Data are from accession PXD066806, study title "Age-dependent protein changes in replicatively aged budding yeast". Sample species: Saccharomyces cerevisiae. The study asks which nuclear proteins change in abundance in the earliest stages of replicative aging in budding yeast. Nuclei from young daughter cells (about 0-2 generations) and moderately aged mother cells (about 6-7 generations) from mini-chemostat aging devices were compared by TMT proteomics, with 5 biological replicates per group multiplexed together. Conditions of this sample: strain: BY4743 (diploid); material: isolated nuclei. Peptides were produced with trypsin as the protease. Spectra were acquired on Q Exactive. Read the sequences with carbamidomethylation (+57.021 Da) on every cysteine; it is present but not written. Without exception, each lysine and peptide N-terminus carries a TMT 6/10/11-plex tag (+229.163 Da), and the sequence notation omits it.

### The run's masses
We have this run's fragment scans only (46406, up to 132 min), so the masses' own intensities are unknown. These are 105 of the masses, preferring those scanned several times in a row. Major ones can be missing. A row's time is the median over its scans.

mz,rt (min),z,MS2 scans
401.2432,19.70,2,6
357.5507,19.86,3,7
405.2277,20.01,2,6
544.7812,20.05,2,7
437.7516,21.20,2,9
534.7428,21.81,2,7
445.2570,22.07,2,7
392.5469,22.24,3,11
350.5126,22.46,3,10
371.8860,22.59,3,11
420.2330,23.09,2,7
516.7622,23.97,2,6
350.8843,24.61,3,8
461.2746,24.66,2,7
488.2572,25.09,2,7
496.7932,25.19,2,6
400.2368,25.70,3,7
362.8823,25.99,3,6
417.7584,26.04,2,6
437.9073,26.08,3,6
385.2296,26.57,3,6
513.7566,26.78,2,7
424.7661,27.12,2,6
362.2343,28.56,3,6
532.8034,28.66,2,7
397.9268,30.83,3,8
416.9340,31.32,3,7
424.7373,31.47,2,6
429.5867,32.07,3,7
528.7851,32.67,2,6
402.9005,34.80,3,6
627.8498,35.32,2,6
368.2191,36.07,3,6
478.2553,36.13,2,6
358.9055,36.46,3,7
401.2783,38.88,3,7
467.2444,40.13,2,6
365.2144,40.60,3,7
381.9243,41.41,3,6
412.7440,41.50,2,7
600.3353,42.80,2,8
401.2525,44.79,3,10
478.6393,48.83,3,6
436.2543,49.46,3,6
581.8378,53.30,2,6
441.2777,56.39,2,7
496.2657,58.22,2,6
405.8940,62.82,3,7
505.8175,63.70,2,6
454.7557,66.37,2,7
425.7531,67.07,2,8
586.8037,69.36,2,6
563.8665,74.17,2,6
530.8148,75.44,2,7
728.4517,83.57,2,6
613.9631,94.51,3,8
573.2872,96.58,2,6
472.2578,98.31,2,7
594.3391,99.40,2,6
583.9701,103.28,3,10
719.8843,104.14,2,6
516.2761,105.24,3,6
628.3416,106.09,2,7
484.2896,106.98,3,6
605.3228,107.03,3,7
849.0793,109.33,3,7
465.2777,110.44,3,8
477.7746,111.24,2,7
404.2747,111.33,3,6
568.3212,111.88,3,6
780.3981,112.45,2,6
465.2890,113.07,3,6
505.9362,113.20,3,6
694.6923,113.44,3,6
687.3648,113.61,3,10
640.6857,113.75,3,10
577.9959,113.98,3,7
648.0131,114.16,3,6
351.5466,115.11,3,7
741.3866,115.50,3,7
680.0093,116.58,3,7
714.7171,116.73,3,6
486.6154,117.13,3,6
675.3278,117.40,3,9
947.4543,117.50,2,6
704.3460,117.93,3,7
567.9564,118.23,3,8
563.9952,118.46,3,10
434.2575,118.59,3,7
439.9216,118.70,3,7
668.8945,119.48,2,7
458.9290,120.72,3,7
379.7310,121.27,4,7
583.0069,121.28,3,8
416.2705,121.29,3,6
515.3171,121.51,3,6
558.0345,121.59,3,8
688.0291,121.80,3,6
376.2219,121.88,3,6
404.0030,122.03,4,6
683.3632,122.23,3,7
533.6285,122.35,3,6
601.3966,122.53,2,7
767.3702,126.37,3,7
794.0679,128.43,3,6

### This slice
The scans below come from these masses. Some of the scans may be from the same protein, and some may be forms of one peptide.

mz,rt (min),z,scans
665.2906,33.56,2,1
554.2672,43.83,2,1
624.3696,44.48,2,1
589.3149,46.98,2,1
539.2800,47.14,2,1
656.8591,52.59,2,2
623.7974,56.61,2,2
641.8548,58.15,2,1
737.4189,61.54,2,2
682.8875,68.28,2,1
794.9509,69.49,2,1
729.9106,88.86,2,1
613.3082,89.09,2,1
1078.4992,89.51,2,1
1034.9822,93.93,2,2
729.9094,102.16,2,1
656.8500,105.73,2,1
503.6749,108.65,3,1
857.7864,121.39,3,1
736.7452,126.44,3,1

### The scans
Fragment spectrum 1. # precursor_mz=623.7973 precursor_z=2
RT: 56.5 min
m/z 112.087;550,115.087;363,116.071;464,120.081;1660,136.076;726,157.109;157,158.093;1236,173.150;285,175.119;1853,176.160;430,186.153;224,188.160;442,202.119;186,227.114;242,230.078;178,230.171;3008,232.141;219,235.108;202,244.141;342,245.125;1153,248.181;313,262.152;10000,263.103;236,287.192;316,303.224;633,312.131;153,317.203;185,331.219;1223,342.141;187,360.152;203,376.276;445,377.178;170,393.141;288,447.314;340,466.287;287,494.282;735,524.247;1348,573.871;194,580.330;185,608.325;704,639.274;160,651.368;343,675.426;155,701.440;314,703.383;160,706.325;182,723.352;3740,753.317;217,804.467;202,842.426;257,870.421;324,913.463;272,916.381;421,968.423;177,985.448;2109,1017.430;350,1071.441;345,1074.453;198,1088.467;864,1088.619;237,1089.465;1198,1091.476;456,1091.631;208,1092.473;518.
Best hit: TYNDFDSR (99%)
Protein: Magnesium-activated aldehyde dehydrogenase, cytosolic (ALD6, P54115)
Fragment ions:
m/z 112.087;550 [imm R-17],115.087;363 [?],116.071;464 [?],120.081;1660 [imm F],136.076;726 [imm Y],157.109;157 [y1-18],158.093;1236 [y1-17],173.150;285 [?],175.119;1853 [y1],176.160;430 [?],186.153;224 [?],188.160;442 [?],202.119;186 [?],227.114;242 [?],230.078;178 [int(ND)],230.171;3008 [whole tag],232.141;219 [?],235.108;202 [int(DF-28)],244.141;342 [y2-18],245.125;1153 [y2-17],248.181;313 [?],262.152;10000 [y2],263.103;236 [int(DF)],287.192;316 [?],303.224;633 [a1],312.131;153 [?],317.203;185 [?],331.219;1223 [b1],342.141;187 [?],360.152;203 [y3-17],376.276;445 [?],377.178;170 [y3],393.141;288 [int(YND)],447.314;340 [?],466.287;287 [a2],494.282;735 [b2],524.247;1348 [y4],573.871;194 [?],580.330;185 [a3],608.325;704 [b3],639.274;160 [y5],651.368;343 [?],675.426;155 [?],701.440;314 [?],703.383;160 [?],706.325;182 [b4-17],723.352;3740 [b4],753.317;217 [y6],804.467;202 [?],842.426;257 [a5],870.421;324 [b5],913.463;272 [?],916.381;421 [y7],968.423;177 [b6-17],985.448;2109 [b6],1017.430;350 [?],1071.441;345 [?],1074.453;198 [?],1088.467;864 [?],1088.619;237 [?],1089.465;1198 [?],1091.476;456 [?],1091.631;208 [?],1092.473;518 [?].

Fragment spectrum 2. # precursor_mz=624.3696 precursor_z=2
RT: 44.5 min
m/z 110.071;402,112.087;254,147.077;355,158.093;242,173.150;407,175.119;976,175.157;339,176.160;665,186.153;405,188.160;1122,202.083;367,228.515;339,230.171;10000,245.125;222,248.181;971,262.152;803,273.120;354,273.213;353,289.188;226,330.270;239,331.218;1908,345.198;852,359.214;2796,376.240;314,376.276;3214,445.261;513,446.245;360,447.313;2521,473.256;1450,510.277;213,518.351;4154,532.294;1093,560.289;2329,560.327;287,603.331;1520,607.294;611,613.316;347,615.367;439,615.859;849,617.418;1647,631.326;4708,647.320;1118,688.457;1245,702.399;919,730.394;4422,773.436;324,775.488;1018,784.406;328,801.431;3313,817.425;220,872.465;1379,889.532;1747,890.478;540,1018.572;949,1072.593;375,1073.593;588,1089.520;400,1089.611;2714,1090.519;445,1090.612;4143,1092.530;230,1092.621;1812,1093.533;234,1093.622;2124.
Best hit: ENSAVAAK (99%)
Protein: Cytochrome b-c1 complex subunit 1, mitochondrial (COR1, P07256)
Fragment ions:
m/z 110.071;402 [?],112.087;254 [?],147.077;355 [?],158.093;242 [?],173.150;407 [?],175.119;976 [?],175.157;339 [?],176.160;665 [?],186.153;405 [?],188.160;1122 [?],202.083;367 [int(NS)],228.515;339 [?],230.171;10000 [whole tag],245.125;222 [?],248.181;971 [?],262.152;803 [?],273.120;354 [int(NSA)],273.213;353 [?],289.188;226 [?],330.270;239 [?],331.218;1908 [a1],345.198;852 [?],359.214;2796 [b1],376.240;314 [?],376.276;3214 [y1],445.261;513 [?],446.245;360 [?],447.313;2521 [y2],473.256;1450 [b2],510.277;213 [?],518.351;4154 [y3],532.294;1093 [a3],560.289;2329 [b3],560.327;287 [?],603.331;1520 [a4],607.294;611 [?],613.316;347 [b4-18],615.367;439 [precursor-18(2+)],615.859;849 [precursor-17(2+)],617.418;1647 [y4],631.326;4708 [b4],647.320;1118 [?],688.457;1245 [y5],702.399;919 [a5],730.394;4422 [b5],773.436;324 [a6],775.488;1018 [y6],784.406;328 [b6-17],801.431;3313 [b6],817.425;220 [?],872.465;1379 [b7],889.532;1747 [y7],890.478;540 [?],1018.572;949 [?],1072.593;375 [?],1073.593;588 [?],1089.520;400 [?],1089.611;2714 [?],1090.519;445 [?],1090.612;4143 [?],1092.530;230 [?],1092.621;1812 [?],1093.533;234 [?],1093.622;2124 [?].

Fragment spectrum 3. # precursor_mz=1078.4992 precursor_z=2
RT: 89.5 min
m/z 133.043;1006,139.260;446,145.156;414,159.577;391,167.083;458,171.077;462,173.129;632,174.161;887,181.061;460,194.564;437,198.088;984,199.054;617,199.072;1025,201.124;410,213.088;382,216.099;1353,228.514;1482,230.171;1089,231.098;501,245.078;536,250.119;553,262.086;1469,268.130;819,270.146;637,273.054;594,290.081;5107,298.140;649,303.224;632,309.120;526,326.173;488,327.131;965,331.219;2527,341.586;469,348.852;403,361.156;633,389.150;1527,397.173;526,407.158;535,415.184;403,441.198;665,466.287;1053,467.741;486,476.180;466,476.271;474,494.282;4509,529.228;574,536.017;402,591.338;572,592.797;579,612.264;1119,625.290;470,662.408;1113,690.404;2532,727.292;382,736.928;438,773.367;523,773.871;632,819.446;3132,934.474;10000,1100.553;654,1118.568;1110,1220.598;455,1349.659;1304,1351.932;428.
Best hit: TYPVEDPSTENTVCEVS (85%); anything else (15%)
Protein: Magnesium-activated aldehyde dehydrogenase, cytosolic (ALD6, P54115)
Fragment ions:
m/z 133.043;1006 [imm C(cam)],139.260;446 [?],145.156;414 [?],159.577;391 [?],167.083;458 [?],171.077;462 [?],173.129;632 [int(TV-28)],174.161;887 [?],181.061;460 [?],194.564;437 [?],198.088;984 [int(NT-18)],199.054;617 [?],199.072;1025 [?],201.124;410 [int(TV)],213.088;382 [int(DP)],216.099;1353 [int(NT)],228.514;1482 [?],230.171;1089 [whole tag],231.098;501 [int(TE)],245.078;536 [int(ED)],250.119;553 [?],262.086;1469 [int(CE-28)],268.130;819 [?],270.146;637 [?],273.054;594 [?],290.081;5107 [int(CE)],298.140;649 [?],303.224;632 [a1],309.120;526 [?],326.173;488 [int(PVE)],327.131;965 [?],331.219;2527 [b1],341.586;469 [?],348.852;403 [?],361.156;633 [int(TVC)],389.150;1527 [int(VCE)],397.173;526 [?],407.158;535 [?],415.184;403 [int(PSTE)],441.198;665 [int(PVED)],466.287;1053 [a2],467.741;486 [?],476.180;466 [y4-18],476.271;474 [b2-18],494.282;4509 [b2],529.228;574 [int(PSTEN)],536.017;402 [?],591.338;572 [b3],592.797;579 [?],612.264;1119 [?],625.290;470 [?],662.408;1113 [a4],690.404;2532 [b4],727.292;382 [?],736.928;438 [?],773.367;523 [?],773.871;632 [?],819.446;3132 [b5],934.474;10000 [b6],1100.553;654 [b8-18],1118.568;1110 [b8],1220.598;455 [?],1349.659;1304 [?],1351.932;428 [?].

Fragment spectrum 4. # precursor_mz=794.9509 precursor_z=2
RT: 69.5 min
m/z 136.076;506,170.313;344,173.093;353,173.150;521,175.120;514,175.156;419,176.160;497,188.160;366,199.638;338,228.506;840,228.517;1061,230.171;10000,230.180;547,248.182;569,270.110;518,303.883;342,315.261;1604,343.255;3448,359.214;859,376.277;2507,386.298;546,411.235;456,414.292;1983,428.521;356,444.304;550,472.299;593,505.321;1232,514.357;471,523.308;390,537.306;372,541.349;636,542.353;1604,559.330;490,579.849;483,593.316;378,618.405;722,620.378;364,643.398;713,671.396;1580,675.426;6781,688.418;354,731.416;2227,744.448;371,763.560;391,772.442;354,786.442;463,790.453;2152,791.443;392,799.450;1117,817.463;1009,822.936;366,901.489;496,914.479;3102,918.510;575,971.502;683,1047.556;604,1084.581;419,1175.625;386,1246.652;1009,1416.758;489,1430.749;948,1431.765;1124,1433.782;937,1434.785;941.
Best hit: LAQEQN[Deamidated]GIEK (99%)
Protein: Nucleolar pre-ribosomal-associated protein 1 (URB1, P34241)
Fragment ions:
m/z 136.076;506 [?],170.313;344 [?],173.093;353 [?],173.150;521 [?],175.120;514 [?],175.156;419 [?],176.160;497 [?],188.160;366 [?],199.638;338 [?],228.506;840 [?],228.517;1061 [?],230.171;10000 [whole tag],230.180;547 [?],248.182;569 [?],270.110;518 [?],303.883;342 [?],315.261;1604 [a1],343.255;3448 [b1],359.214;859 [?],376.277;2507 [y1],386.298;546 [a2],411.235;456 [?],414.292;1983 [b2],428.521;356 [?],444.304;550 [?],472.299;593 [?],505.321;1232 [y2],514.357;471 [a3],523.308;390 [?],537.306;372 [?],541.349;636 [?],542.353;1604 [b3],559.330;490 [?],579.849;483 [?],593.316;378 [?],618.405;722 [y3],620.378;364 [?],643.398;713 [a4],671.396;1580 [b4],675.426;6781 [y4],688.418;354 [?],731.416;2227 [?],744.448;371 [?],763.560;391 [?],772.442;354 [y5-18],786.442;463 [precursor-17(2+)],790.453;2152 [y5],791.443;392 [?],799.450;1117 [b5],817.463;1009 [?],822.936;366 [?],901.489;496 [y6-17],914.479;3102 [b6],918.510;575 [y6],971.502;683 [b7],1047.556;604 [y7],1084.581;419 [b8],1175.625;386 [?],1246.652;1009 [y9],1416.758;489 [?],1430.749;948 [?],1431.765;1124 [?],1433.782;937 [?],1434.785;941 [?].

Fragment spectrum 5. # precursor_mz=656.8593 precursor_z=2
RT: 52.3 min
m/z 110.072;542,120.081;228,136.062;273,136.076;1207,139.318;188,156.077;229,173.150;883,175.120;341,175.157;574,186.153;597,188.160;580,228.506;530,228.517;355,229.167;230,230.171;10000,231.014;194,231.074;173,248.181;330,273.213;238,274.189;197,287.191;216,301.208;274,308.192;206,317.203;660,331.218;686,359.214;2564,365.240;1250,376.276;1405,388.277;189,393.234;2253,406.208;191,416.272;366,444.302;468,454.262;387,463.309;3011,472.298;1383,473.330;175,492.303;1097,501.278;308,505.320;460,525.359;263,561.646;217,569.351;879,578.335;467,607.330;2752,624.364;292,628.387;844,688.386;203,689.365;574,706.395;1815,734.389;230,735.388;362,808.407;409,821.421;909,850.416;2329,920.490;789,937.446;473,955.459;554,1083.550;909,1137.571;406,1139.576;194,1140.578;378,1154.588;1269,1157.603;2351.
Best hit: YVDQDSK (99%)
Protein: DnaJ protein homolog XDJ1 (XDJ1, P39102)
Fragment ions:
m/z 110.072;542 [?],120.081;228 [?],136.062;273 [?],136.076;1207 [imm Y],139.318;188 [?],156.077;229 [?],173.150;883 [?],175.120;341 [?],175.157;574 [?],186.153;597 [?],188.160;580 [?],228.506;530 [?],228.517;355 [?],229.167;230 [?],230.171;10000 [whole tag],231.014;194 [?],231.074;173 [?],248.181;330 [?],273.213;238 [?],274.189;197 [?],287.191;216 [?],301.208;274 [?],308.192;206 [?],317.203;660 [?],331.218;686 [?],359.214;2564 [?],365.240;1250 [a1],376.276;1405 [y1],388.277;189 [?],393.234;2253 [b1],406.208;191 [?],416.272;366 [?],444.302;468 [?],454.262;387 [?],463.309;3011 [y2],472.298;1383 [?],473.330;175 [?],492.303;1097 [b2],501.278;308 [?],505.320;460 [?],525.359;263 [?],561.646;217 [?],569.351;879 [?],578.335;467 [y3],607.330;2752 [b3],624.364;292 [?],628.387;844 [?],688.386;203 [y4-18],689.365;574 [y4-17],706.395;1815 [y4],734.389;230 [?],735.388;362 [b4],808.407;409 [?],821.421;909 [y5],850.416;2329 [b5],920.490;789 [y6],937.446;473 [b6],955.459;554 [?],1083.550;909 [?],1137.571;406 [?],1139.576;194 [?],1140.578;378 [?],1154.588;1269 [?],1157.603;2351 [?].

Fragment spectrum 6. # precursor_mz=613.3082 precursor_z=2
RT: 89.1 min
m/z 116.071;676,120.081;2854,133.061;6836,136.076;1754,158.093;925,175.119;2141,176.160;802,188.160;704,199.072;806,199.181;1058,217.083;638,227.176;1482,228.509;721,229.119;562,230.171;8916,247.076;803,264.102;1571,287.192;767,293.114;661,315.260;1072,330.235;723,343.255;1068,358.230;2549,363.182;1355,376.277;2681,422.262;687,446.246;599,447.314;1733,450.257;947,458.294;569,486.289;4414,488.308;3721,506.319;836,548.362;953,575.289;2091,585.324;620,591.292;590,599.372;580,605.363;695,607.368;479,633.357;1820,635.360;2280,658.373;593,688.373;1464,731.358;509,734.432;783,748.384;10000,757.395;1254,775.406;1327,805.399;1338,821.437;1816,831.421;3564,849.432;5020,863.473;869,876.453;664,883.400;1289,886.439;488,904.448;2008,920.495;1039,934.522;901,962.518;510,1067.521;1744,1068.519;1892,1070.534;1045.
Best hit: QQFDTIMN (99%)
Protein: Magnesium-activated aldehyde dehydrogenase, cytosolic (ALD6, P54115)
Fragment ions:
m/z 116.071;676 [?],120.081;2854 [imm F],133.061;6836 [y1],136.076;1754 [?],158.093;925 [?],175.119;2141 [?],176.160;802 [?],188.160;704 [?],199.072;806 [?],199.181;1058 [?],217.083;638 [?],227.176;1482 [?],228.509;721 [?],229.119;562 [?],230.171;8916 [whole tag],247.076;803 [y2-17],264.102;1571 [y2],287.192;767 [?],293.114;661 [?],315.260;1072 [?],330.235;723 [a1],343.255;1068 [?],358.230;2549 [b1],363.182;1355 [?],376.277;2681 [?],422.262;687 [?],446.246;599 [?],447.314;1733 [?],450.257;947 [?],458.294;569 [a2],486.289;4414 [b2],488.308;3721 [?],506.319;836 [?],548.362;953 [?],575.289;2091 [?],585.324;620 [?],591.292;590 [?],599.372;580 [?],605.363;695 [a3],607.368;479 [?],633.357;1820 [b3],635.360;2280 [?],658.373;593 [?],688.373;1464 [?],731.358;509 [b4-17],734.432;783 [?],748.384;10000 [b4],757.395;1254 [?],775.406;1327 [?],805.399;1338 [?],821.437;1816 [a5],831.421;3564 [b5-18],849.432;5020 [b5],863.473;869 [?],876.453;664 [?],883.400;1289 [?],886.439;488 [?],904.448;2008 [?],920.495;1039 [?],934.522;901 [a6],962.518;510 [b6],1067.521;1744 [?],1068.519;1892 [?],1070.534;1045 [?].

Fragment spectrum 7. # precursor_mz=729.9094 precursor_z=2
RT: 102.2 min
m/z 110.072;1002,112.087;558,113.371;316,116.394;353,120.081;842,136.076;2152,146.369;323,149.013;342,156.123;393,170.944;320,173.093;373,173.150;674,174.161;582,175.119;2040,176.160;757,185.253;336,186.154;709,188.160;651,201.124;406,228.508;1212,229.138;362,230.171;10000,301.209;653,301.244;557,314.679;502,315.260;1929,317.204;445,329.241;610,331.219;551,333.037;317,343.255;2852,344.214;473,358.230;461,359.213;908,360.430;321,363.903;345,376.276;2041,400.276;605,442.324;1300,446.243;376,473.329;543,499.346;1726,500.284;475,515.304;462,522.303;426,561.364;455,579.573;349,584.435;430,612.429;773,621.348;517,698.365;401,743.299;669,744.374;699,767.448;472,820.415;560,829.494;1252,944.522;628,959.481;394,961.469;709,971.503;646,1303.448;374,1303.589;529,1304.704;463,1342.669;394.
Best hit: VADDGGLNLISR (90%)
Protein: Nucleolar pre-ribosomal-associated protein 1 (URB1, P34241)
Fragment ions:
m/z 110.072;1002 [?],112.087;558 [imm R-17],113.371;316 [?],116.394;353 [?],120.081;842 [?],136.076;2152 [?],146.369;323 [?],149.013;342 [?],156.123;393 [?],170.944;320 [?],173.093;373 [?],173.150;674 [?],174.161;582 [?],175.119;2040 [y1],176.160;757 [?],185.253;336 [?],186.154;709 [?],188.160;651 [?],201.124;406 [?],228.508;1212 [?],229.138;362 [?],230.171;10000 [whole tag],301.209;653 [?],301.244;557 [a1],314.679;502 [?],315.260;1929 [?],317.204;445 [?],329.241;610 [b1],331.219;551 [?],333.037;317 [?],343.255;2852 [?],344.214;473 [?],358.230;461 [y6(2+)],359.213;908 [?],360.430;321 [?],363.903;345 [?],376.276;2041 [?],400.276;605 [b2],442.324;1300 [?],446.243;376 [?],473.329;543 [?],499.346;1726 [?],500.284;475 [?],515.304;462 [b3],522.303;426 [?],561.364;455 [?],579.573;349 [?],584.435;430 [?],612.429;773 [?],621.348;517 [?],698.365;401 [?],743.299;669 [?],744.374;699 [b6],767.448;472 [?],820.415;560 [?],829.494;1252 [y8],944.522;628 [y9],959.481;394 [?],961.469;709 [?],971.503;646 [b8],1303.448;374 [?],1303.589;529 [?],1304.704;463 [?],1342.669;394 [?].

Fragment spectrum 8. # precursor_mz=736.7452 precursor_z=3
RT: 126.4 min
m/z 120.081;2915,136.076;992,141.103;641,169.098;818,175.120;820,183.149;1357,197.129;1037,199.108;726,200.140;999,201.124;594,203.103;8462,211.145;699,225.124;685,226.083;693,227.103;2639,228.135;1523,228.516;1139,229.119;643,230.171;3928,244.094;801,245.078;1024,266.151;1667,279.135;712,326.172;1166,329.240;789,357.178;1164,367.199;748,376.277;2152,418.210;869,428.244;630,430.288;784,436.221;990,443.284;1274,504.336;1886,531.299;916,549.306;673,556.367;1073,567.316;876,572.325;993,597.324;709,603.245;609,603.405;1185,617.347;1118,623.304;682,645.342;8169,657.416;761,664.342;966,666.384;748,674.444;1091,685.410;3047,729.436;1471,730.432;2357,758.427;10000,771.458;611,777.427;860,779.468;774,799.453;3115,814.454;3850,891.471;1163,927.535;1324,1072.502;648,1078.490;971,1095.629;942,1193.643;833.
Best hit: VDSNIPPATSLVIENILPS (75%); anything else (25%)
Protein: Nucleolar pre-ribosomal-associated protein 1 (URB1, P34241), if the peptide is right
Fragment ions:
m/z 120.081;2915 [?],136.076;992 [?],141.103;641 [?],169.098;818 [?],175.120;820 [?],183.149;1357 [?],197.129;1037 [?],199.108;726 [?],200.140;999 [?],201.124;594 [?],203.103;8462 [y2],211.145;699 [?],225.124;685 [?],226.083;693 [?],227.103;2639 [?],228.135;1523 [?],228.516;1139 [?],229.119;643 [?],230.171;3928 [whole tag],244.094;801 [?],245.078;1024 [?],266.151;1667 [int(PPA)],279.135;712 [?],326.172;1166 [?],329.240;789 [b1],357.178;1164 [int(IEN)],367.199;748 [int(PPAT)],376.277;2152 [?],418.210;869 [?],428.244;630 [?],430.288;784 [?],436.221;990 [?],443.284;1274 [?],504.336;1886 [?],531.299;916 [b3],549.306;673 [?],556.367;1073 [?],567.316;876 [int(PPATSL)],572.325;993 [?],597.324;709 [?],603.245;609 [?],603.405;1185 [?],617.347;1118 [a4],623.304;682 [?],645.342;8169 [b4],657.416;761 [?],664.342;966 [?],666.384;748 [?],674.444;1091 [?],685.410;3047 [?],729.436;1471 [?],730.432;2357 [a5],758.427;10000 [b5],771.458;611 [?],777.427;860 [?],779.468;774 [?],799.453;3115 [?],814.454;3850 [?],891.471;1163 [?],927.535;1324 [?],1072.502;648 [?],1078.490;971 [?],1095.629;942 [?],1193.643;833 [b10-18].

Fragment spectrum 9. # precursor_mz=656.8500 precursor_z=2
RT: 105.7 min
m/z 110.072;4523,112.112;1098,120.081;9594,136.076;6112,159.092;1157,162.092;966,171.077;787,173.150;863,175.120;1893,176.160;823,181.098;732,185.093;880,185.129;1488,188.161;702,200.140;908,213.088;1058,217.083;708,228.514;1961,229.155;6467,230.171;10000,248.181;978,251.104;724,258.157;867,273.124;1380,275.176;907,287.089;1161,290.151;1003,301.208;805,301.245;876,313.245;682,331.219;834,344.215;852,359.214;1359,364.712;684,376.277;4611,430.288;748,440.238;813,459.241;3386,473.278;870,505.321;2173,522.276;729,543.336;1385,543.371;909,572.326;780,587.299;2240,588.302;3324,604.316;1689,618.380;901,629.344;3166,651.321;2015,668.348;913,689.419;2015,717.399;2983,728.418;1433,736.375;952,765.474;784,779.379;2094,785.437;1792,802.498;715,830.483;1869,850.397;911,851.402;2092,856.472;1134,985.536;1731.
Best hit: no confident match

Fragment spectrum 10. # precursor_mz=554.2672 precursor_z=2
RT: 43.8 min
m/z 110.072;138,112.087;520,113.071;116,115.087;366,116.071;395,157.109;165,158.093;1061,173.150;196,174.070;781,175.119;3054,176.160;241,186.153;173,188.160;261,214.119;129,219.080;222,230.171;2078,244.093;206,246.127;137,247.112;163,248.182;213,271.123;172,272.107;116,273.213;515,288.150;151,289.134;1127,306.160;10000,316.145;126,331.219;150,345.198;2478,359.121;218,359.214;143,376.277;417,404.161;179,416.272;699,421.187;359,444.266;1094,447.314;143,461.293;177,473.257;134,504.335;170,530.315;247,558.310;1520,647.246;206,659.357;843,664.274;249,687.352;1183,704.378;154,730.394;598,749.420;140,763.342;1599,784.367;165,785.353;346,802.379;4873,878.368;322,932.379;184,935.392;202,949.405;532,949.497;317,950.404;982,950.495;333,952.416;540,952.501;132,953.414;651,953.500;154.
Best hit: DVNEDMR (99%)
Protein: Magnesium-activated aldehyde dehydrogenase, cytosolic (ALD6, P54115)
Fragment ions:
m/z 110.072;138 [?],112.087;520 [imm R-17],113.071;116 [?],115.087;366 [?],116.071;395 [?],157.109;165 [y1-18],158.093;1061 [y1-17],173.150;196 [?],174.070;781 [?],175.119;3054 [y1],176.160;241 [?],186.153;173 [?],188.160;261 [?],214.119;129 [int(VN)],219.080;222 [?],230.171;2078 [whole tag],244.093;206 [int(NE)],246.127;137 [?],247.112;163 [?],248.182;213 [?],271.123;172 [?],272.107;116 [?],273.213;515 [?],288.150;151 [y2-18],289.134;1127 [y2-17],306.160;10000 [y2],316.145;126 [?],331.219;150 [?],345.198;2478 [b1],359.121;218 [int(NED)],359.214;143 [?],376.277;417 [?],404.161;179 [y3-17],416.272;699 [a2],421.187;359 [y3],444.266;1094 [b2],447.314;143 [?],461.293;177 [?],473.257;134 [?],504.335;170 [?],530.315;247 [a3],558.310;1520 [b3],647.246;206 [y5-17],659.357;843 [a4],664.274;249 [y5],687.352;1183 [b4],704.378;154 [?],730.394;598 [?],749.420;140 [?],763.342;1599 [y6],784.367;165 [b5-18],785.353;346 [b5-17],802.379;4873 [b5],878.368;322 [?],932.379;184 [?],935.392;202 [?],949.405;532 [?],949.497;317 [?],950.404;982 [?],950.495;333 [?],952.416;540 [?],952.501;132 [?],953.414;651 [?],953.500;154 [?].

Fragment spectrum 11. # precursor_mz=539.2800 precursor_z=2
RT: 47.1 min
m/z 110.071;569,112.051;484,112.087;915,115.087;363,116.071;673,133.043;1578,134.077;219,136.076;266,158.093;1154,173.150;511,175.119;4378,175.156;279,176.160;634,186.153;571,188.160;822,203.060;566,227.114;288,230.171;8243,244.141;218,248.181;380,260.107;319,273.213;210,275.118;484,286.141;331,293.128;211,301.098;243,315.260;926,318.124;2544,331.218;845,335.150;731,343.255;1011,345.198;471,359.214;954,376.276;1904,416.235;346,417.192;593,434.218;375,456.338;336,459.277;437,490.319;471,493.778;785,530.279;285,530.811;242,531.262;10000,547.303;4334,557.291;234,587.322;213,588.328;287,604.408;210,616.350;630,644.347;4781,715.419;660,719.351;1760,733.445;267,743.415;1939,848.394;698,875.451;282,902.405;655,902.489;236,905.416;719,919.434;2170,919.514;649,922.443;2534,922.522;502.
Best hit: EGDIVCR (99%)
Protein: H/ACA ribonucleoprotein complex subunit GAR1 (GAR1, P28007)
Fragment ions:
m/z 110.071;569 [?],112.051;484 [?],112.087;915 [imm R-17],115.087;363 [?],116.071;673 [?],133.043;1578 [imm C(cam)],134.077;219 [?],136.076;266 [?],158.093;1154 [y1-17],173.150;511 [?],175.119;4378 [y1],175.156;279 [?],176.160;634 [?],186.153;571 [?],188.160;822 [?],203.060;566 [?],227.114;288 [?],230.171;8243 [whole tag],244.141;218 [?],248.181;380 [?],260.107;319 [int(VC)],273.213;210 [?],275.118;484 [?],286.141;331 [int(GDI)],293.128;211 [?],301.098;243 [?],315.260;926 [?],318.124;2544 [y2-17],331.218;845 [a1],335.150;731 [y2],343.255;1011 [?],345.198;471 [?],359.214;954 [b1],376.276;1904 [?],416.235;346 [b2],417.192;593 [y3-17],434.218;375 [y3],456.338;336 [?],459.277;437 [?],490.319;471 [?],493.778;785 [?],530.279;285 [precursor-18(2+)],530.811;242 [?],531.262;10000 [b3],547.303;4334 [y4],557.291;234 [?],587.322;213 [?],588.328;287 [?],604.408;210 [?],616.350;630 [a4],644.347;4781 [b4],715.419;660 [a5],719.351;1760 [y6],733.445;267 [?],743.415;1939 [b5],848.394;698 [?],875.451;282 [?],902.405;655 [?],902.489;236 [?],905.416;719 [?],919.434;2170 [?],919.514;649 [?],922.443;2534 [?],922.522;502 [?].

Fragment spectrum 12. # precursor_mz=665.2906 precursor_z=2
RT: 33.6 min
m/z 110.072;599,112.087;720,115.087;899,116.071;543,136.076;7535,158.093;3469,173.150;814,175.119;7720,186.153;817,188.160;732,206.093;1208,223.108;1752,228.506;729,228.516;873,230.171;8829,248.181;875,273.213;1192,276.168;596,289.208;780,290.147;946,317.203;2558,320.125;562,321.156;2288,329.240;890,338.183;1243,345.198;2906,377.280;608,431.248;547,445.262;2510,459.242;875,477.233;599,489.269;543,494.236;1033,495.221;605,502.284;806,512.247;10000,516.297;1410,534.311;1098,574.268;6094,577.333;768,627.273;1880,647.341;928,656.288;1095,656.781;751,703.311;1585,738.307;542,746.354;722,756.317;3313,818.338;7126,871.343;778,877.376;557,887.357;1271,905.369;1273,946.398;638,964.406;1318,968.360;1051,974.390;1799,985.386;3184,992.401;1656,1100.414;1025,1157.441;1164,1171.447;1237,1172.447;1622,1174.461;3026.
Best hit: DNDEDSSYR (99%)
Protein: Nucleolar pre-ribosomal-associated protein 1 (URB1, P34241)
Fragment ions:
m/z 110.072;599 [?],112.087;720 [imm R-17],115.087;899 [?],116.071;543 [?],136.076;7535 [imm Y],158.093;3469 [y1-17],173.150;814 [?],175.119;7720 [y1],186.153;817 [?],188.160;732 [?],206.093;1208 [?],223.108;1752 [?],228.506;729 [?],228.516;873 [?],230.171;8829 [whole tag],248.181;875 [?],273.213;1192 [?],276.168;596 [?],289.208;780 [?],290.147;946 [?],317.203;2558 [a1],320.125;562 [?],321.156;2288 [y2-17],329.240;890 [?],338.183;1243 [y2],345.198;2906 [b1],377.280;608 [?],431.248;547 [a2],445.262;2510 [?],459.242;875 [b2],477.233;599 [?],489.269;543 [?],494.236;1033 [y4-18],495.221;605 [y4-17],502.284;806 [?],512.247;10000 [y4],516.297;1410 [?],534.311;1098 [?],574.268;6094 [b3],577.333;768 [?],627.273;1880 [y5],647.341;928 [?],656.288;1095 [precursor-18(2+)],656.781;751 [precursor-17(2+)],703.311;1585 [b4],738.307;542 [y6-18],746.354;722 [?],756.317;3313 [y6],818.338;7126 [b5],871.343;778 [y7],877.376;557 [a6],887.357;1271 [b6-18],905.369;1273 [b6],946.398;638 [?],964.406;1318 [a7],968.360;1051 [y8-17],974.390;1799 [b7-18],985.386;3184 [y8],992.401;1656 [b7],1100.414;1025 [?],1157.441;1164 [?],1171.447;1237 [?],1172.447;1622 [?],1174.461;3026 [?].

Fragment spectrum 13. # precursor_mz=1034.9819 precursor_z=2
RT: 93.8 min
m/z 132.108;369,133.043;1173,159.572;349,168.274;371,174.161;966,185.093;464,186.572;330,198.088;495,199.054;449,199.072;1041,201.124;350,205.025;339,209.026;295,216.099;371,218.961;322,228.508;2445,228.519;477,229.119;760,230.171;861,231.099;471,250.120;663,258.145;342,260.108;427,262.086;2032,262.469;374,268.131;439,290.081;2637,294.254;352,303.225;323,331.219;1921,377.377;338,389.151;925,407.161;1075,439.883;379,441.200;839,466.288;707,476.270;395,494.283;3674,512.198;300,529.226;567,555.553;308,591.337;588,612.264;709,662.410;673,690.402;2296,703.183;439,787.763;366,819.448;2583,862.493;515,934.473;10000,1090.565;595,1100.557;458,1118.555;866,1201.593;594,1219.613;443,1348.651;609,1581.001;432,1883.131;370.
Against scan 3, the neutral mass is about 87.03 Da lighter. Recurring here: scan 3's b1, b2, b3, b4, b5, b6 and b8.
Best hit: TYPVEDPSTENTVCEV (99%)
Protein: Magnesium-activated aldehyde dehydrogenase, cytosolic (ALD6, P54115)
Fragment ions:
m/z 132.108;369 [?],133.043;1173 [imm C(cam)],159.572;349 [?],168.274;371 [?],174.161;966 [?],185.093;464 [int(PS)],186.572;330 [?],198.088;495 [int(NT-18)],199.054;449 [?],199.072;1041 [?],201.124;350 [int(TV)],205.025;339 [?],209.026;295 [?],216.099;371 [int(NT)],218.961;322 [?],228.508;2445 [?],228.519;477 [?],229.119;760 [y2-18],230.171;861 [whole tag],231.099;471 [int(TE)],250.120;663 [?],258.145;342 [?],260.108;427 [int(VC)],262.086;2032 [int(CE-28)],262.469;374 [?],268.131;439 [?],290.081;2637 [int(CE)],294.254;352 [?],303.225;323 [a1],331.219;1921 [b1],377.377;338 [?],389.151;925 [y3-18],407.161;1075 [y3],439.883;379 [?],441.200;839 [int(PVED)],466.288;707 [a2],476.270;395 [b2-18],494.283;3674 [b2],512.198;300 [?],529.226;567 [int(PSTEN)],555.553;308 [?],591.337;588 [b3],612.264;709 [?],662.410;673 [a4],690.402;2296 [b4],703.183;439 [?],787.763;366 [?],819.448;2583 [b5],862.493;515 [?],934.473;10000 [b6],1090.565;595 [a8],1100.557;458 [b8-18],1118.555;866 [b8],1201.593;594 [b9-18],1219.613;443 [b9],1348.651;609 [b10],1581.001;432 [?],1883.131;370 [?].

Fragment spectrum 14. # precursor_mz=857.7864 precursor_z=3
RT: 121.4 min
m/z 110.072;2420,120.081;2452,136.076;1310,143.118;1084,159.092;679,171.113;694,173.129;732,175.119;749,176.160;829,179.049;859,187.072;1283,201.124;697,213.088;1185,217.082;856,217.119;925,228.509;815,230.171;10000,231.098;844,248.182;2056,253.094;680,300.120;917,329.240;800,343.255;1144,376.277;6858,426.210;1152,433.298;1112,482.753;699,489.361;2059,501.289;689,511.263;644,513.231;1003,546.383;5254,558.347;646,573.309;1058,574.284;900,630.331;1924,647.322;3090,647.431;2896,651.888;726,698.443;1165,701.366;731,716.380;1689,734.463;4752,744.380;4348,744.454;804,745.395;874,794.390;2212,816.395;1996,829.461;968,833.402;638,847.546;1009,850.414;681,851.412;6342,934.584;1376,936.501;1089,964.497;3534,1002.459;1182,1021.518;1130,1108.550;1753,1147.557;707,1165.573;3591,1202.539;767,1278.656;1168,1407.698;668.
Best hit: NSSEFGLGSGIETESLSTGLK (99%)
Protein: Magnesium-activated aldehyde dehydrogenase, cytosolic (ALD6, P54115)
Fragment ions:
m/z 110.072;2420 [?],120.081;2452 [imm F],136.076;1310 [?],143.118;1084 [int(GL-28)],159.092;679 [?],171.113;694 [int(GL)],173.129;732 [int(SL-28)],175.119;749 [?],176.160;829 [?],179.049;859 [?],187.072;1283 [?],201.124;697 [int(SL)],213.088;1185 [int(ET-18)],217.082;856 [int(SE)],217.119;925 [?],228.509;815 [?],230.171;10000 [whole tag],231.098;844 [int(ET)],248.182;2056 [?],253.094;680 [?],300.120;917 [?],329.240;800 [?],343.255;1144 [?],376.277;6858 [y1],426.210;1152 [?],433.298;1112 [?],482.753;699 [?],489.361;2059 [y2],501.289;689 [?],511.263;644 [?],513.231;1003 [?],546.383;5254 [y3],558.347;646 [?],573.309;1058 [?],574.284;900 [?],630.331;1924 [?],647.322;3090 [b4],647.431;2896 [y4],651.888;726 [?],698.443;1165 [?],701.366;731 [?],716.380;1689 [?],734.463;4752 [y5],744.380;4348 [?],744.454;804 [?],745.395;874 [?],794.390;2212 [b5],816.395;1996 [?],829.461;968 [?],833.402;638 [b6-18],847.546;1009 [y6],850.414;681 [?],851.412;6342 [b6],934.584;1376 [y7],936.501;1089 [a7],964.497;3534 [b7],1002.459;1182 [?],1021.518;1130 [b8],1108.550;1753 [b9],1147.557;707 [b10-18],1165.573;3591 [b10],1202.539;767 [?],1278.656;1168 [b11],1407.698;668 [b12].

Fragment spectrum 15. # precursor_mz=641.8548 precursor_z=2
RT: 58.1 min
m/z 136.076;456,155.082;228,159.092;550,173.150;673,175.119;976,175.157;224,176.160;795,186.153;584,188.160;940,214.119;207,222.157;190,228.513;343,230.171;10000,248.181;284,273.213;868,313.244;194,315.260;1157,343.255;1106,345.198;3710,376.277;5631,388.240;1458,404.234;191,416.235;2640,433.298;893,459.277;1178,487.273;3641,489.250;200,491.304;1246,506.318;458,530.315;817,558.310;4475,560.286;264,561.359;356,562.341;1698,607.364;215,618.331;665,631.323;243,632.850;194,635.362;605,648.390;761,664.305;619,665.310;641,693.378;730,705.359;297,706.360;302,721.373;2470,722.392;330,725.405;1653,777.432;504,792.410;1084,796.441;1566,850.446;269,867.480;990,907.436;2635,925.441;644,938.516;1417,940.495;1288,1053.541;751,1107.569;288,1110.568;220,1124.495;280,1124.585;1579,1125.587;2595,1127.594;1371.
Best hit: DAAAYADK (99%)
Protein: Magnesium-activated aldehyde dehydrogenase, cytosolic (ALD6, P54115)
Fragment ions:
m/z 136.076;456 [imm Y],155.082;228 [?],159.092;550 [?],173.150;673 [?],175.119;976 [?],175.157;224 [?],176.160;795 [?],186.153;584 [?],188.160;940 [?],214.119;207 [int(AAA)],222.157;190 [?],228.513;343 [?],230.171;10000 [whole tag],248.181;284 [?],273.213;868 [?],313.244;194 [?],315.260;1157 [?],343.255;1106 [?],345.198;3710 [b1],376.277;5631 [y1],388.240;1458 [a2],404.234;191 [?],416.235;2640 [b2],433.298;893 [?],459.277;1178 [a3],487.273;3641 [b3],489.250;200 [?],491.304;1246 [y2],506.318;458 [?],530.315;817 [a4],558.310;4475 [b4],560.286;264 [?],561.359;356 [?],562.341;1698 [y3],607.364;215 [?],618.331;665 [?],631.323;243 [?],632.850;194 [precursor-18(2+)],635.362;605 [?],648.390;761 [?],664.305;619 [?],665.310;641 [?],693.378;730 [a5],705.359;297 [?],706.360;302 [?],721.373;2470 [b5],722.392;330 [?],725.405;1653 [y4],777.432;504 [?],792.410;1084 [b6],796.441;1566 [y5],850.446;269 [y6-17],867.480;990 [y6],907.436;2635 [b7],925.441;644 [?],938.516;1417 [y7],940.495;1288 [?],1053.541;751 [?],1107.569;288 [?],1110.568;220 [?],1124.495;280 [?],1124.585;1579 [?],1125.587;2595 [?],1127.594;1371 [?].

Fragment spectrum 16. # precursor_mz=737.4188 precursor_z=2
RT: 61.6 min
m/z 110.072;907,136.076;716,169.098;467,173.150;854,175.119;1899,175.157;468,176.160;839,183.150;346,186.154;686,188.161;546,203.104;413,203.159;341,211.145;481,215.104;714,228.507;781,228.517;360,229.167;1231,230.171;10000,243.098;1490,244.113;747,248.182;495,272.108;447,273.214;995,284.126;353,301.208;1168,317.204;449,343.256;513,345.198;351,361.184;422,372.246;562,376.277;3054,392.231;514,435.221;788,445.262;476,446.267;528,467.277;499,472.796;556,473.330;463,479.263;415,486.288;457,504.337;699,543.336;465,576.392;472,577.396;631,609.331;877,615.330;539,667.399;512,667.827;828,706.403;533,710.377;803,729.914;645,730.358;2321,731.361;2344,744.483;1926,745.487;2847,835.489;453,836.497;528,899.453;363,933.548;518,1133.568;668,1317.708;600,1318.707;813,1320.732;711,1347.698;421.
Best hit: AANEDPASIK (99%)
Protein: Nucleolar pre-ribosomal-associated protein 1 (URB1, P34241)
Fragment ions:
m/z 110.072;907 [?],136.076;716 [?],169.098;467 [?],173.150;854 [?],175.119;1899 [?],175.157;468 [?],176.160;839 [?],183.150;346 [?],186.154;686 [?],188.161;546 [?],203.104;413 [?],203.159;341 [?],211.145;481 [?],215.104;714 [?],228.507;781 [?],228.517;360 [?],229.167;1231 [?],230.171;10000 [whole tag],243.098;1490 [?],244.113;747 [?],248.182;495 [?],272.108;447 [?],273.214;995 [a1],284.126;353 [?],301.208;1168 [b1],317.204;449 [?],343.256;513 [?],345.198;351 [?],361.184;422 [?],372.246;562 [b2],376.277;3054 [y1],392.231;514 [?],435.221;788 [?],445.262;476 [?],446.267;528 [?],467.277;499 [?],472.796;556 [?],473.330;463 [?],479.263;415 [?],486.288;457 [b3],504.337;699 [?],543.336;465 [?],576.392;472 [y3],577.396;631 [?],609.331;877 [?],615.330;539 [b4],667.399;512 [?],667.827;828 [?],706.403;533 [?],710.377;803 [?],729.914;645 [?],730.358;2321 [b5],731.361;2344 [?],744.483;1926 [y5],745.487;2847 [?],835.489;453 [?],836.497;528 [?],899.453;363 [?],933.548;518 [?],1133.568;668 [?],1317.708;600 [?],1318.707;813 [?],1320.732;711 [?],1347.698;421 [?].

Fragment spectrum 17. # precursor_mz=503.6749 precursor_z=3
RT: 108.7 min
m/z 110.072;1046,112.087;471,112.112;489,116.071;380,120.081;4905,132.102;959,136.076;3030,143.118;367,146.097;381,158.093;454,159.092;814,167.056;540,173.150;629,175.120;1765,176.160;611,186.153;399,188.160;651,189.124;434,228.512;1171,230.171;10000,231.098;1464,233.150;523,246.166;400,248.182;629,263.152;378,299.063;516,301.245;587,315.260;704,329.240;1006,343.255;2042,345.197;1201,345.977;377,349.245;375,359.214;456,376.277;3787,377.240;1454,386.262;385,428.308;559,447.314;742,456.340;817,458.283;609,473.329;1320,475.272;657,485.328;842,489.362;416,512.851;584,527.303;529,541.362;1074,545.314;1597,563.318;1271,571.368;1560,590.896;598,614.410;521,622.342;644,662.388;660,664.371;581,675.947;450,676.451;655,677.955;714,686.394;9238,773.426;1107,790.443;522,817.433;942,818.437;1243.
Best hit: VVGPPKPK (90%)
Protein: H/ACA ribonucleoprotein complex subunit GAR1 (GAR1, P28007)
Fragment ions:
m/z 110.072;1046 [?],112.087;471 [?],112.112;489 [?],116.071;380 [?],120.081;4905 [?],132.102;959 [?],136.076;3030 [?],143.118;367 [?],146.097;381 [?],158.093;454 [?],159.092;814 [?],167.056;540 [?],173.150;629 [?],175.120;1765 [?],176.160;611 [?],186.153;399 [?],188.160;651 [?],189.124;434 [?],228.512;1171 [?],230.171;10000 [whole tag],231.098;1464 [?],233.150;523 [?],246.166;400 [?],248.182;629 [?],263.152;378 [?],299.063;516 [?],301.245;587 [a1],315.260;704 [?],329.240;1006 [b1],343.255;2042 [?],345.197;1201 [?],345.977;377 [?],349.245;375 [?],359.214;456 [?],376.277;3787 [y1],377.240;1454 [?],386.262;385 [?],428.308;559 [b2],447.314;742 [?],456.340;817 [?],458.283;609 [?],473.329;1320 [y2],475.272;657 [?],485.328;842 [b3],489.362;416 [?],512.851;584 [y5(2+)],527.303;529 [?],541.362;1074 [y6(2+)],545.314;1597 [?],563.318;1271 [?],571.368;1560 [?],590.896;598 [y7(2+)],614.410;521 [?],622.342;644 [?],662.388;660 [?],664.371;581 [?],675.947;450 [?],676.451;655 [?],677.955;714 [?],686.394;9238 [?],773.426;1107 [?],790.443;522 [?],817.433;942 [?],818.437;1243 [?].

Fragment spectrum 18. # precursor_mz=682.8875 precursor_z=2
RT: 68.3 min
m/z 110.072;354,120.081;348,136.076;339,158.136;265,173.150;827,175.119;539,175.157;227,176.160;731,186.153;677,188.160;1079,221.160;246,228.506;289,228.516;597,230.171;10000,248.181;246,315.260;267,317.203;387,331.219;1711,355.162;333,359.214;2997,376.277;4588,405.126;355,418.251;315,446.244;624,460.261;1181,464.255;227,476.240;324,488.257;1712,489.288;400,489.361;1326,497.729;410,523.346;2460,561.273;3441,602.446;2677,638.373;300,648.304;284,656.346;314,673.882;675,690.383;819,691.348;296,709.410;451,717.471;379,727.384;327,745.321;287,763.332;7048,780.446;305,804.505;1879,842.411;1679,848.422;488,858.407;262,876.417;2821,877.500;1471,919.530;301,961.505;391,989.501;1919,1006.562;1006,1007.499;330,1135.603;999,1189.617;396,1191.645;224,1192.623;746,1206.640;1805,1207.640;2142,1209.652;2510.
Best hit: ESDSDLIK (99%)
Protein: Nucleolar pre-ribosomal-associated protein 1 (URB1, P34241)
Fragment ions:
m/z 110.072;354 [?],120.081;348 [?],136.076;339 [?],158.136;265 [?],173.150;827 [?],175.119;539 [?],175.157;227 [?],176.160;731 [?],186.153;677 [?],188.160;1079 [?],221.160;246 [?],228.506;289 [?],228.516;597 [?],230.171;10000 [whole tag],248.181;246 [?],315.260;267 [?],317.203;387 [?],331.219;1711 [a1],355.162;333 [?],359.214;2997 [b1],376.277;4588 [y1],405.126;355 [int(SDSD)],418.251;315 [a2],446.244;624 [b2],460.261;1181 [?],464.255;227 [?],476.240;324 [?],488.257;1712 [?],489.288;400 [?],489.361;1326 [y2],497.729;410 [?],523.346;2460 [?],561.273;3441 [b3],602.446;2677 [y3],638.373;300 [?],648.304;284 [b4],656.346;314 [?],673.882;675 [precursor-18(2+)],690.383;819 [?],691.348;296 [?],709.410;451 [?],717.471;379 [y4],727.384;327 [?],745.321;287 [b5-18],763.332;7048 [b5],780.446;305 [?],804.505;1879 [y5],842.411;1679 [?],848.422;488 [a6],858.407;262 [b6-18],876.417;2821 [b6],877.500;1471 [?],919.530;301 [y6],961.505;391 [a7],989.501;1919 [b7],1006.562;1006 [y7],1007.499;330 [?],1135.603;999 [?],1189.617;396 [?],1191.645;224 [?],1192.623;746 [?],1206.640;1805 [?],1207.640;2142 [?],1209.652;2510 [?].

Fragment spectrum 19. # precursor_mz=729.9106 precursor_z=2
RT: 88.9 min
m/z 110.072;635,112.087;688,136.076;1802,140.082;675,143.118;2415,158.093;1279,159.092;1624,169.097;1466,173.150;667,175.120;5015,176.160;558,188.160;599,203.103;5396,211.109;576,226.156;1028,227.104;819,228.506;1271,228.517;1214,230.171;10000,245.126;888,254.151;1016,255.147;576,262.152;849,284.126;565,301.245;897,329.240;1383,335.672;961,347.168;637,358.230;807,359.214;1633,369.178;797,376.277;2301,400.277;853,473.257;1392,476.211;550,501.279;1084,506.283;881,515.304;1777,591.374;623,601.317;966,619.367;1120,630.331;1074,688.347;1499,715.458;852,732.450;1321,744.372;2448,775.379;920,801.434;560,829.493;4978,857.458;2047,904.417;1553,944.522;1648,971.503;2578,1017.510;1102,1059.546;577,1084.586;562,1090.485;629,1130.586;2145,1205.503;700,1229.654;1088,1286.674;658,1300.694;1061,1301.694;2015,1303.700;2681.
Same precursor as scan 7, but 13 min earlier. Shared peaks include that scan's b2, b3, b6, b8, y1, y6(2+), y8 and y9.
Best hit: VADDGGLNLISR (99%)
Protein: Nucleolar pre-ribosomal-associated protein 1 (URB1, P34241)
Fragment ions:
m/z 110.072;635 [?],112.087;688 [imm R-17],136.076;1802 [?],140.082;675 [?],143.118;2415 [?],158.093;1279 [y1-17],159.092;1624 [?],169.097;1466 [?],173.150;667 [?],175.120;5015 [y1],176.160;558 [?],188.160;599 [?],203.103;5396 [?],211.109;576 [?],226.156;1028 [?],227.104;819 [?],228.506;1271 [?],228.517;1214 [?],230.171;10000 [whole tag],245.126;888 [y2-17],254.151;1016 [?],255.147;576 [?],262.152;849 [y2],284.126;565 [?],301.245;897 [a1],329.240;1383 [b1],335.672;961 [?],347.168;637 [?],358.230;807 [y6(2+)],359.214;1633 [?],369.178;797 [?],376.277;2301 [?],400.277;853 [b2],473.257;1392 [?],476.211;550 [?],501.279;1084 [?],506.283;881 [?],515.304;1777 [b3],591.374;623 [?],601.317;966 [?],619.367;1120 [?],630.331;1074 [b4],688.347;1499 [?],715.458;852 [?],732.450;1321 [?],744.372;2448 [b6],775.379;920 [?],801.434;560 [?],829.493;4978 [y8],857.458;2047 [b7],904.417;1553 [?],944.522;1648 [y9],971.503;2578 [b8],1017.510;1102 [?],1059.546;577 [y10],1084.586;562 [b9],1090.485;629 [?],1130.586;2145 [y11],1205.503;700 [?],1229.654;1088 [?],1286.674;658 [?],1300.694;1061 [?],1301.694;2015 [?],1303.700;2681 [?].

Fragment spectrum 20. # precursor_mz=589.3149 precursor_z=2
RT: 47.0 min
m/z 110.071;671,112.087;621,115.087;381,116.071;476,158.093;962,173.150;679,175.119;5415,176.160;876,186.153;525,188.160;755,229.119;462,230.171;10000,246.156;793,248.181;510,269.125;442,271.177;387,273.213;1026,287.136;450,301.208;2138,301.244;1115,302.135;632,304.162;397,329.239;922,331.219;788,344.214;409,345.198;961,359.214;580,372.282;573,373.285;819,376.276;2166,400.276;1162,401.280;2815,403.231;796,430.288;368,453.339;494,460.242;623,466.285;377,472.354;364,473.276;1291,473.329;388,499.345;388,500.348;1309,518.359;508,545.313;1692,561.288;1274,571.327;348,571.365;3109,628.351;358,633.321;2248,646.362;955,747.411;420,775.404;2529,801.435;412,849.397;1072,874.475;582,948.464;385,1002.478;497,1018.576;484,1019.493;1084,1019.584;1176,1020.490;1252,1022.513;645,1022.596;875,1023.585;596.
Best hit: VTDTEVER (99%)
Protein: Cytochrome b-c1 complex subunit 1, mitochondrial (COR1, P07256)
Fragment ions:
m/z 110.071;671 [?],112.087;621 [imm R-17],115.087;381 [?],116.071;476 [?],158.093;962 [y1-17],173.150;679 [?],175.119;5415 [y1],176.160;876 [?],186.153;525 [?],188.160;755 [?],229.119;462 [?],230.171;10000 [whole tag],246.156;793 [?],248.181;510 [?],269.125;442 [?],271.177;387 [?],273.213;1026 [?],287.136;450 [y2-17],301.208;2138 [?],301.244;1115 [a1],302.135;632 [?],304.162;397 [y2],329.239;922 [b1],331.219;788 [?],344.214;409 [?],345.198;961 [?],359.214;580 [?],372.282;573 [?],373.285;819 [?],376.276;2166 [?],400.276;1162 [?],401.280;2815 [?],403.231;796 [y3],430.288;368 [b2],453.339;494 [?],460.242;623 [?],466.285;377 [?],472.354;364 [?],473.276;1291 [?],473.329;388 [?],499.345;388 [?],500.348;1309 [?],518.359;508 [?],545.313;1692 [b3],561.288;1274 [?],571.327;348 [?],571.365;3109 [?],628.351;358 [b4-18],633.321;2248 [y5],646.362;955 [b4],747.411;420 [a5],775.404;2529 [b5],801.435;412 [?],849.397;1072 [y7],874.475;582 [b6],948.464;385 [?],1002.478;497 [?],1018.576;484 [?],1019.493;1084 [?],1019.584;1176 [?],1020.490;1252 [?],1022.513;645 [?],1022.596;875 [?],1023.585;596 [?].

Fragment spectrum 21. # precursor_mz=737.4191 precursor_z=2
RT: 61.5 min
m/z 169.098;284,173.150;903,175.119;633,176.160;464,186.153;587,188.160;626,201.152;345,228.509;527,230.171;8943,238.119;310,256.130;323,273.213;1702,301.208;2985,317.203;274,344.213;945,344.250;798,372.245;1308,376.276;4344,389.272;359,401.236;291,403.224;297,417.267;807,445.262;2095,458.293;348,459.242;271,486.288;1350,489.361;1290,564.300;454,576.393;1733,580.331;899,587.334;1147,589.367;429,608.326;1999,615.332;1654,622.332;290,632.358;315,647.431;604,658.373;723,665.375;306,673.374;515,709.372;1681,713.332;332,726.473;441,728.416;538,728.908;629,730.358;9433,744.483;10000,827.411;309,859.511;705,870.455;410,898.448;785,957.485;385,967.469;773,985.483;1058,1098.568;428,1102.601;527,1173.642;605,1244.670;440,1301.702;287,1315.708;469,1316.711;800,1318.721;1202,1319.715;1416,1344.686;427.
Same precursor as scan 16 and at about the same time. The peaks in common include scan 16's b1, b2, b3, b4, b5, y1, y3 and y5.
Best hit: AANEDPASIK (99%)
Protein: Nucleolar pre-ribosomal-associated protein 1 (URB1, P34241)
Fragment ions:
m/z 169.098;284 [int(PA)],173.150;903 [?],175.119;633 [?],176.160;464 [?],186.153;587 [?],188.160;626 [?],201.152;345 [?],228.509;527 [?],230.171;8943 [whole tag],238.119;310 [int(PAS-18)],256.130;323 [int(PAS)],273.213;1702 [a1],301.208;2985 [b1],317.203;274 [?],344.213;945 [?],344.250;798 [a2],372.245;1308 [b2],376.276;4344 [y1],389.272;359 [?],401.236;291 [?],403.224;297 [?],417.267;807 [?],445.262;2095 [?],458.293;348 [a3],459.242;271 [?],486.288;1350 [b3],489.361;1290 [y2],564.300;454 [?],576.393;1733 [y3],580.331;899 [?],587.334;1147 [a4],589.367;429 [?],608.326;1999 [?],615.332;1654 [b4],622.332;290 [?],632.358;315 [?],647.431;604 [y4],658.373;723 [?],665.375;306 [?],673.374;515 [?],709.372;1681 [?],713.332;332 [b5-17],726.473;441 [y5-18],728.416;538 [precursor-18(2+)],728.908;629 [precursor-17(2+)],730.358;9433 [b5],744.483;10000 [y5],827.411;309 [b6],859.511;705 [y6],870.455;410 [a7],898.448;785 [b7],957.485;385 [a8],967.469;773 [b8-18],985.483;1058 [b8],1098.568;428 [b9],1102.601;527 [y8],1173.642;605 [y9],1244.670;440 [?],1301.702;287 [?],1315.708;469 [?],1316.711;800 [?],1318.721;1202 [?],1319.715;1416 [?],1344.686;427 [?].

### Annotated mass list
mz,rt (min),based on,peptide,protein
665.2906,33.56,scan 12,DNDEDSSYR,URB1
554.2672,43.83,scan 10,DVNEDMR,ALD6
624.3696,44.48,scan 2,ENSAVAAK,COR1
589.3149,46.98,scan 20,VTDTEVER,COR1
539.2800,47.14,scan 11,EGDIVCR,GAR1
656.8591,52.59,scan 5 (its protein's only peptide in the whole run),YVDQDSK,XDJ1 (rests on one peptide)
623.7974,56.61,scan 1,TYNDFDSR,ALD6
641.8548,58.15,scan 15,DAAAYADK,ALD6
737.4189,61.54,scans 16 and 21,AANEDPASIK,URB1
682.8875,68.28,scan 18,ESDSDLIK,URB1
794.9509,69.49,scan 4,LAQEQN[Deamidated]GIEK,URB1
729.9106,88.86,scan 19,VADDGGLNLISR,URB1
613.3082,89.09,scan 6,QQFDTIMN,ALD6
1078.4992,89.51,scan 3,TYPVEDPSTENTVCEVS,ALD6
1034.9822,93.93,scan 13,TYPVEDPSTENTVCEV,ALD6
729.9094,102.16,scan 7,VADDGGLNLISR,URB1
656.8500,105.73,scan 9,not assigned,-
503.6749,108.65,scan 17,VVGPPKPK,GAR1
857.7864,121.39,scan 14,NSSEFGLGSGIETESLSTGLK,ALD6
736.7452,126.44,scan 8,VDSNIPPATSLVIENILPS (uncertain),"URB1, if the peptide is right"

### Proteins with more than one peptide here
- Scans 1, 3, 6, 10, 13, 14 and 15: 7 peptides of Magnesium-activated aldehyde dehydrogenase, cytosolic (ALD6, P54115). These scans cover residues 42-58, 135-142, 353-360, 393-399, 426-446 and 460-467 of its 500 residues.
- Scans 2 and 20: 2 peptides of Cytochrome b-c1 complex subunit 1, mitochondrial (COR1, P07256). These scans cover residues 81-88 and 358-365 of its 457 residues.
- Scans 4, 7, 12, 16, 18, 19 and 21: 5 peptides of Nucleolar pre-ribosomal-associated protein 1 (URB1, P34241). These scans cover residues 971-980, 1260-1268, 1510-1517, 1668-1679 and 1723-1732 of its 1764 residues. Scan 8 may belong here too.
- Scans 11 and 17: 2 peptides of H/ACA ribonucleoprotein complex subunit GAR1 (GAR1, P28007). These scans cover residues 48-54 and 128-135 of its 205 residues.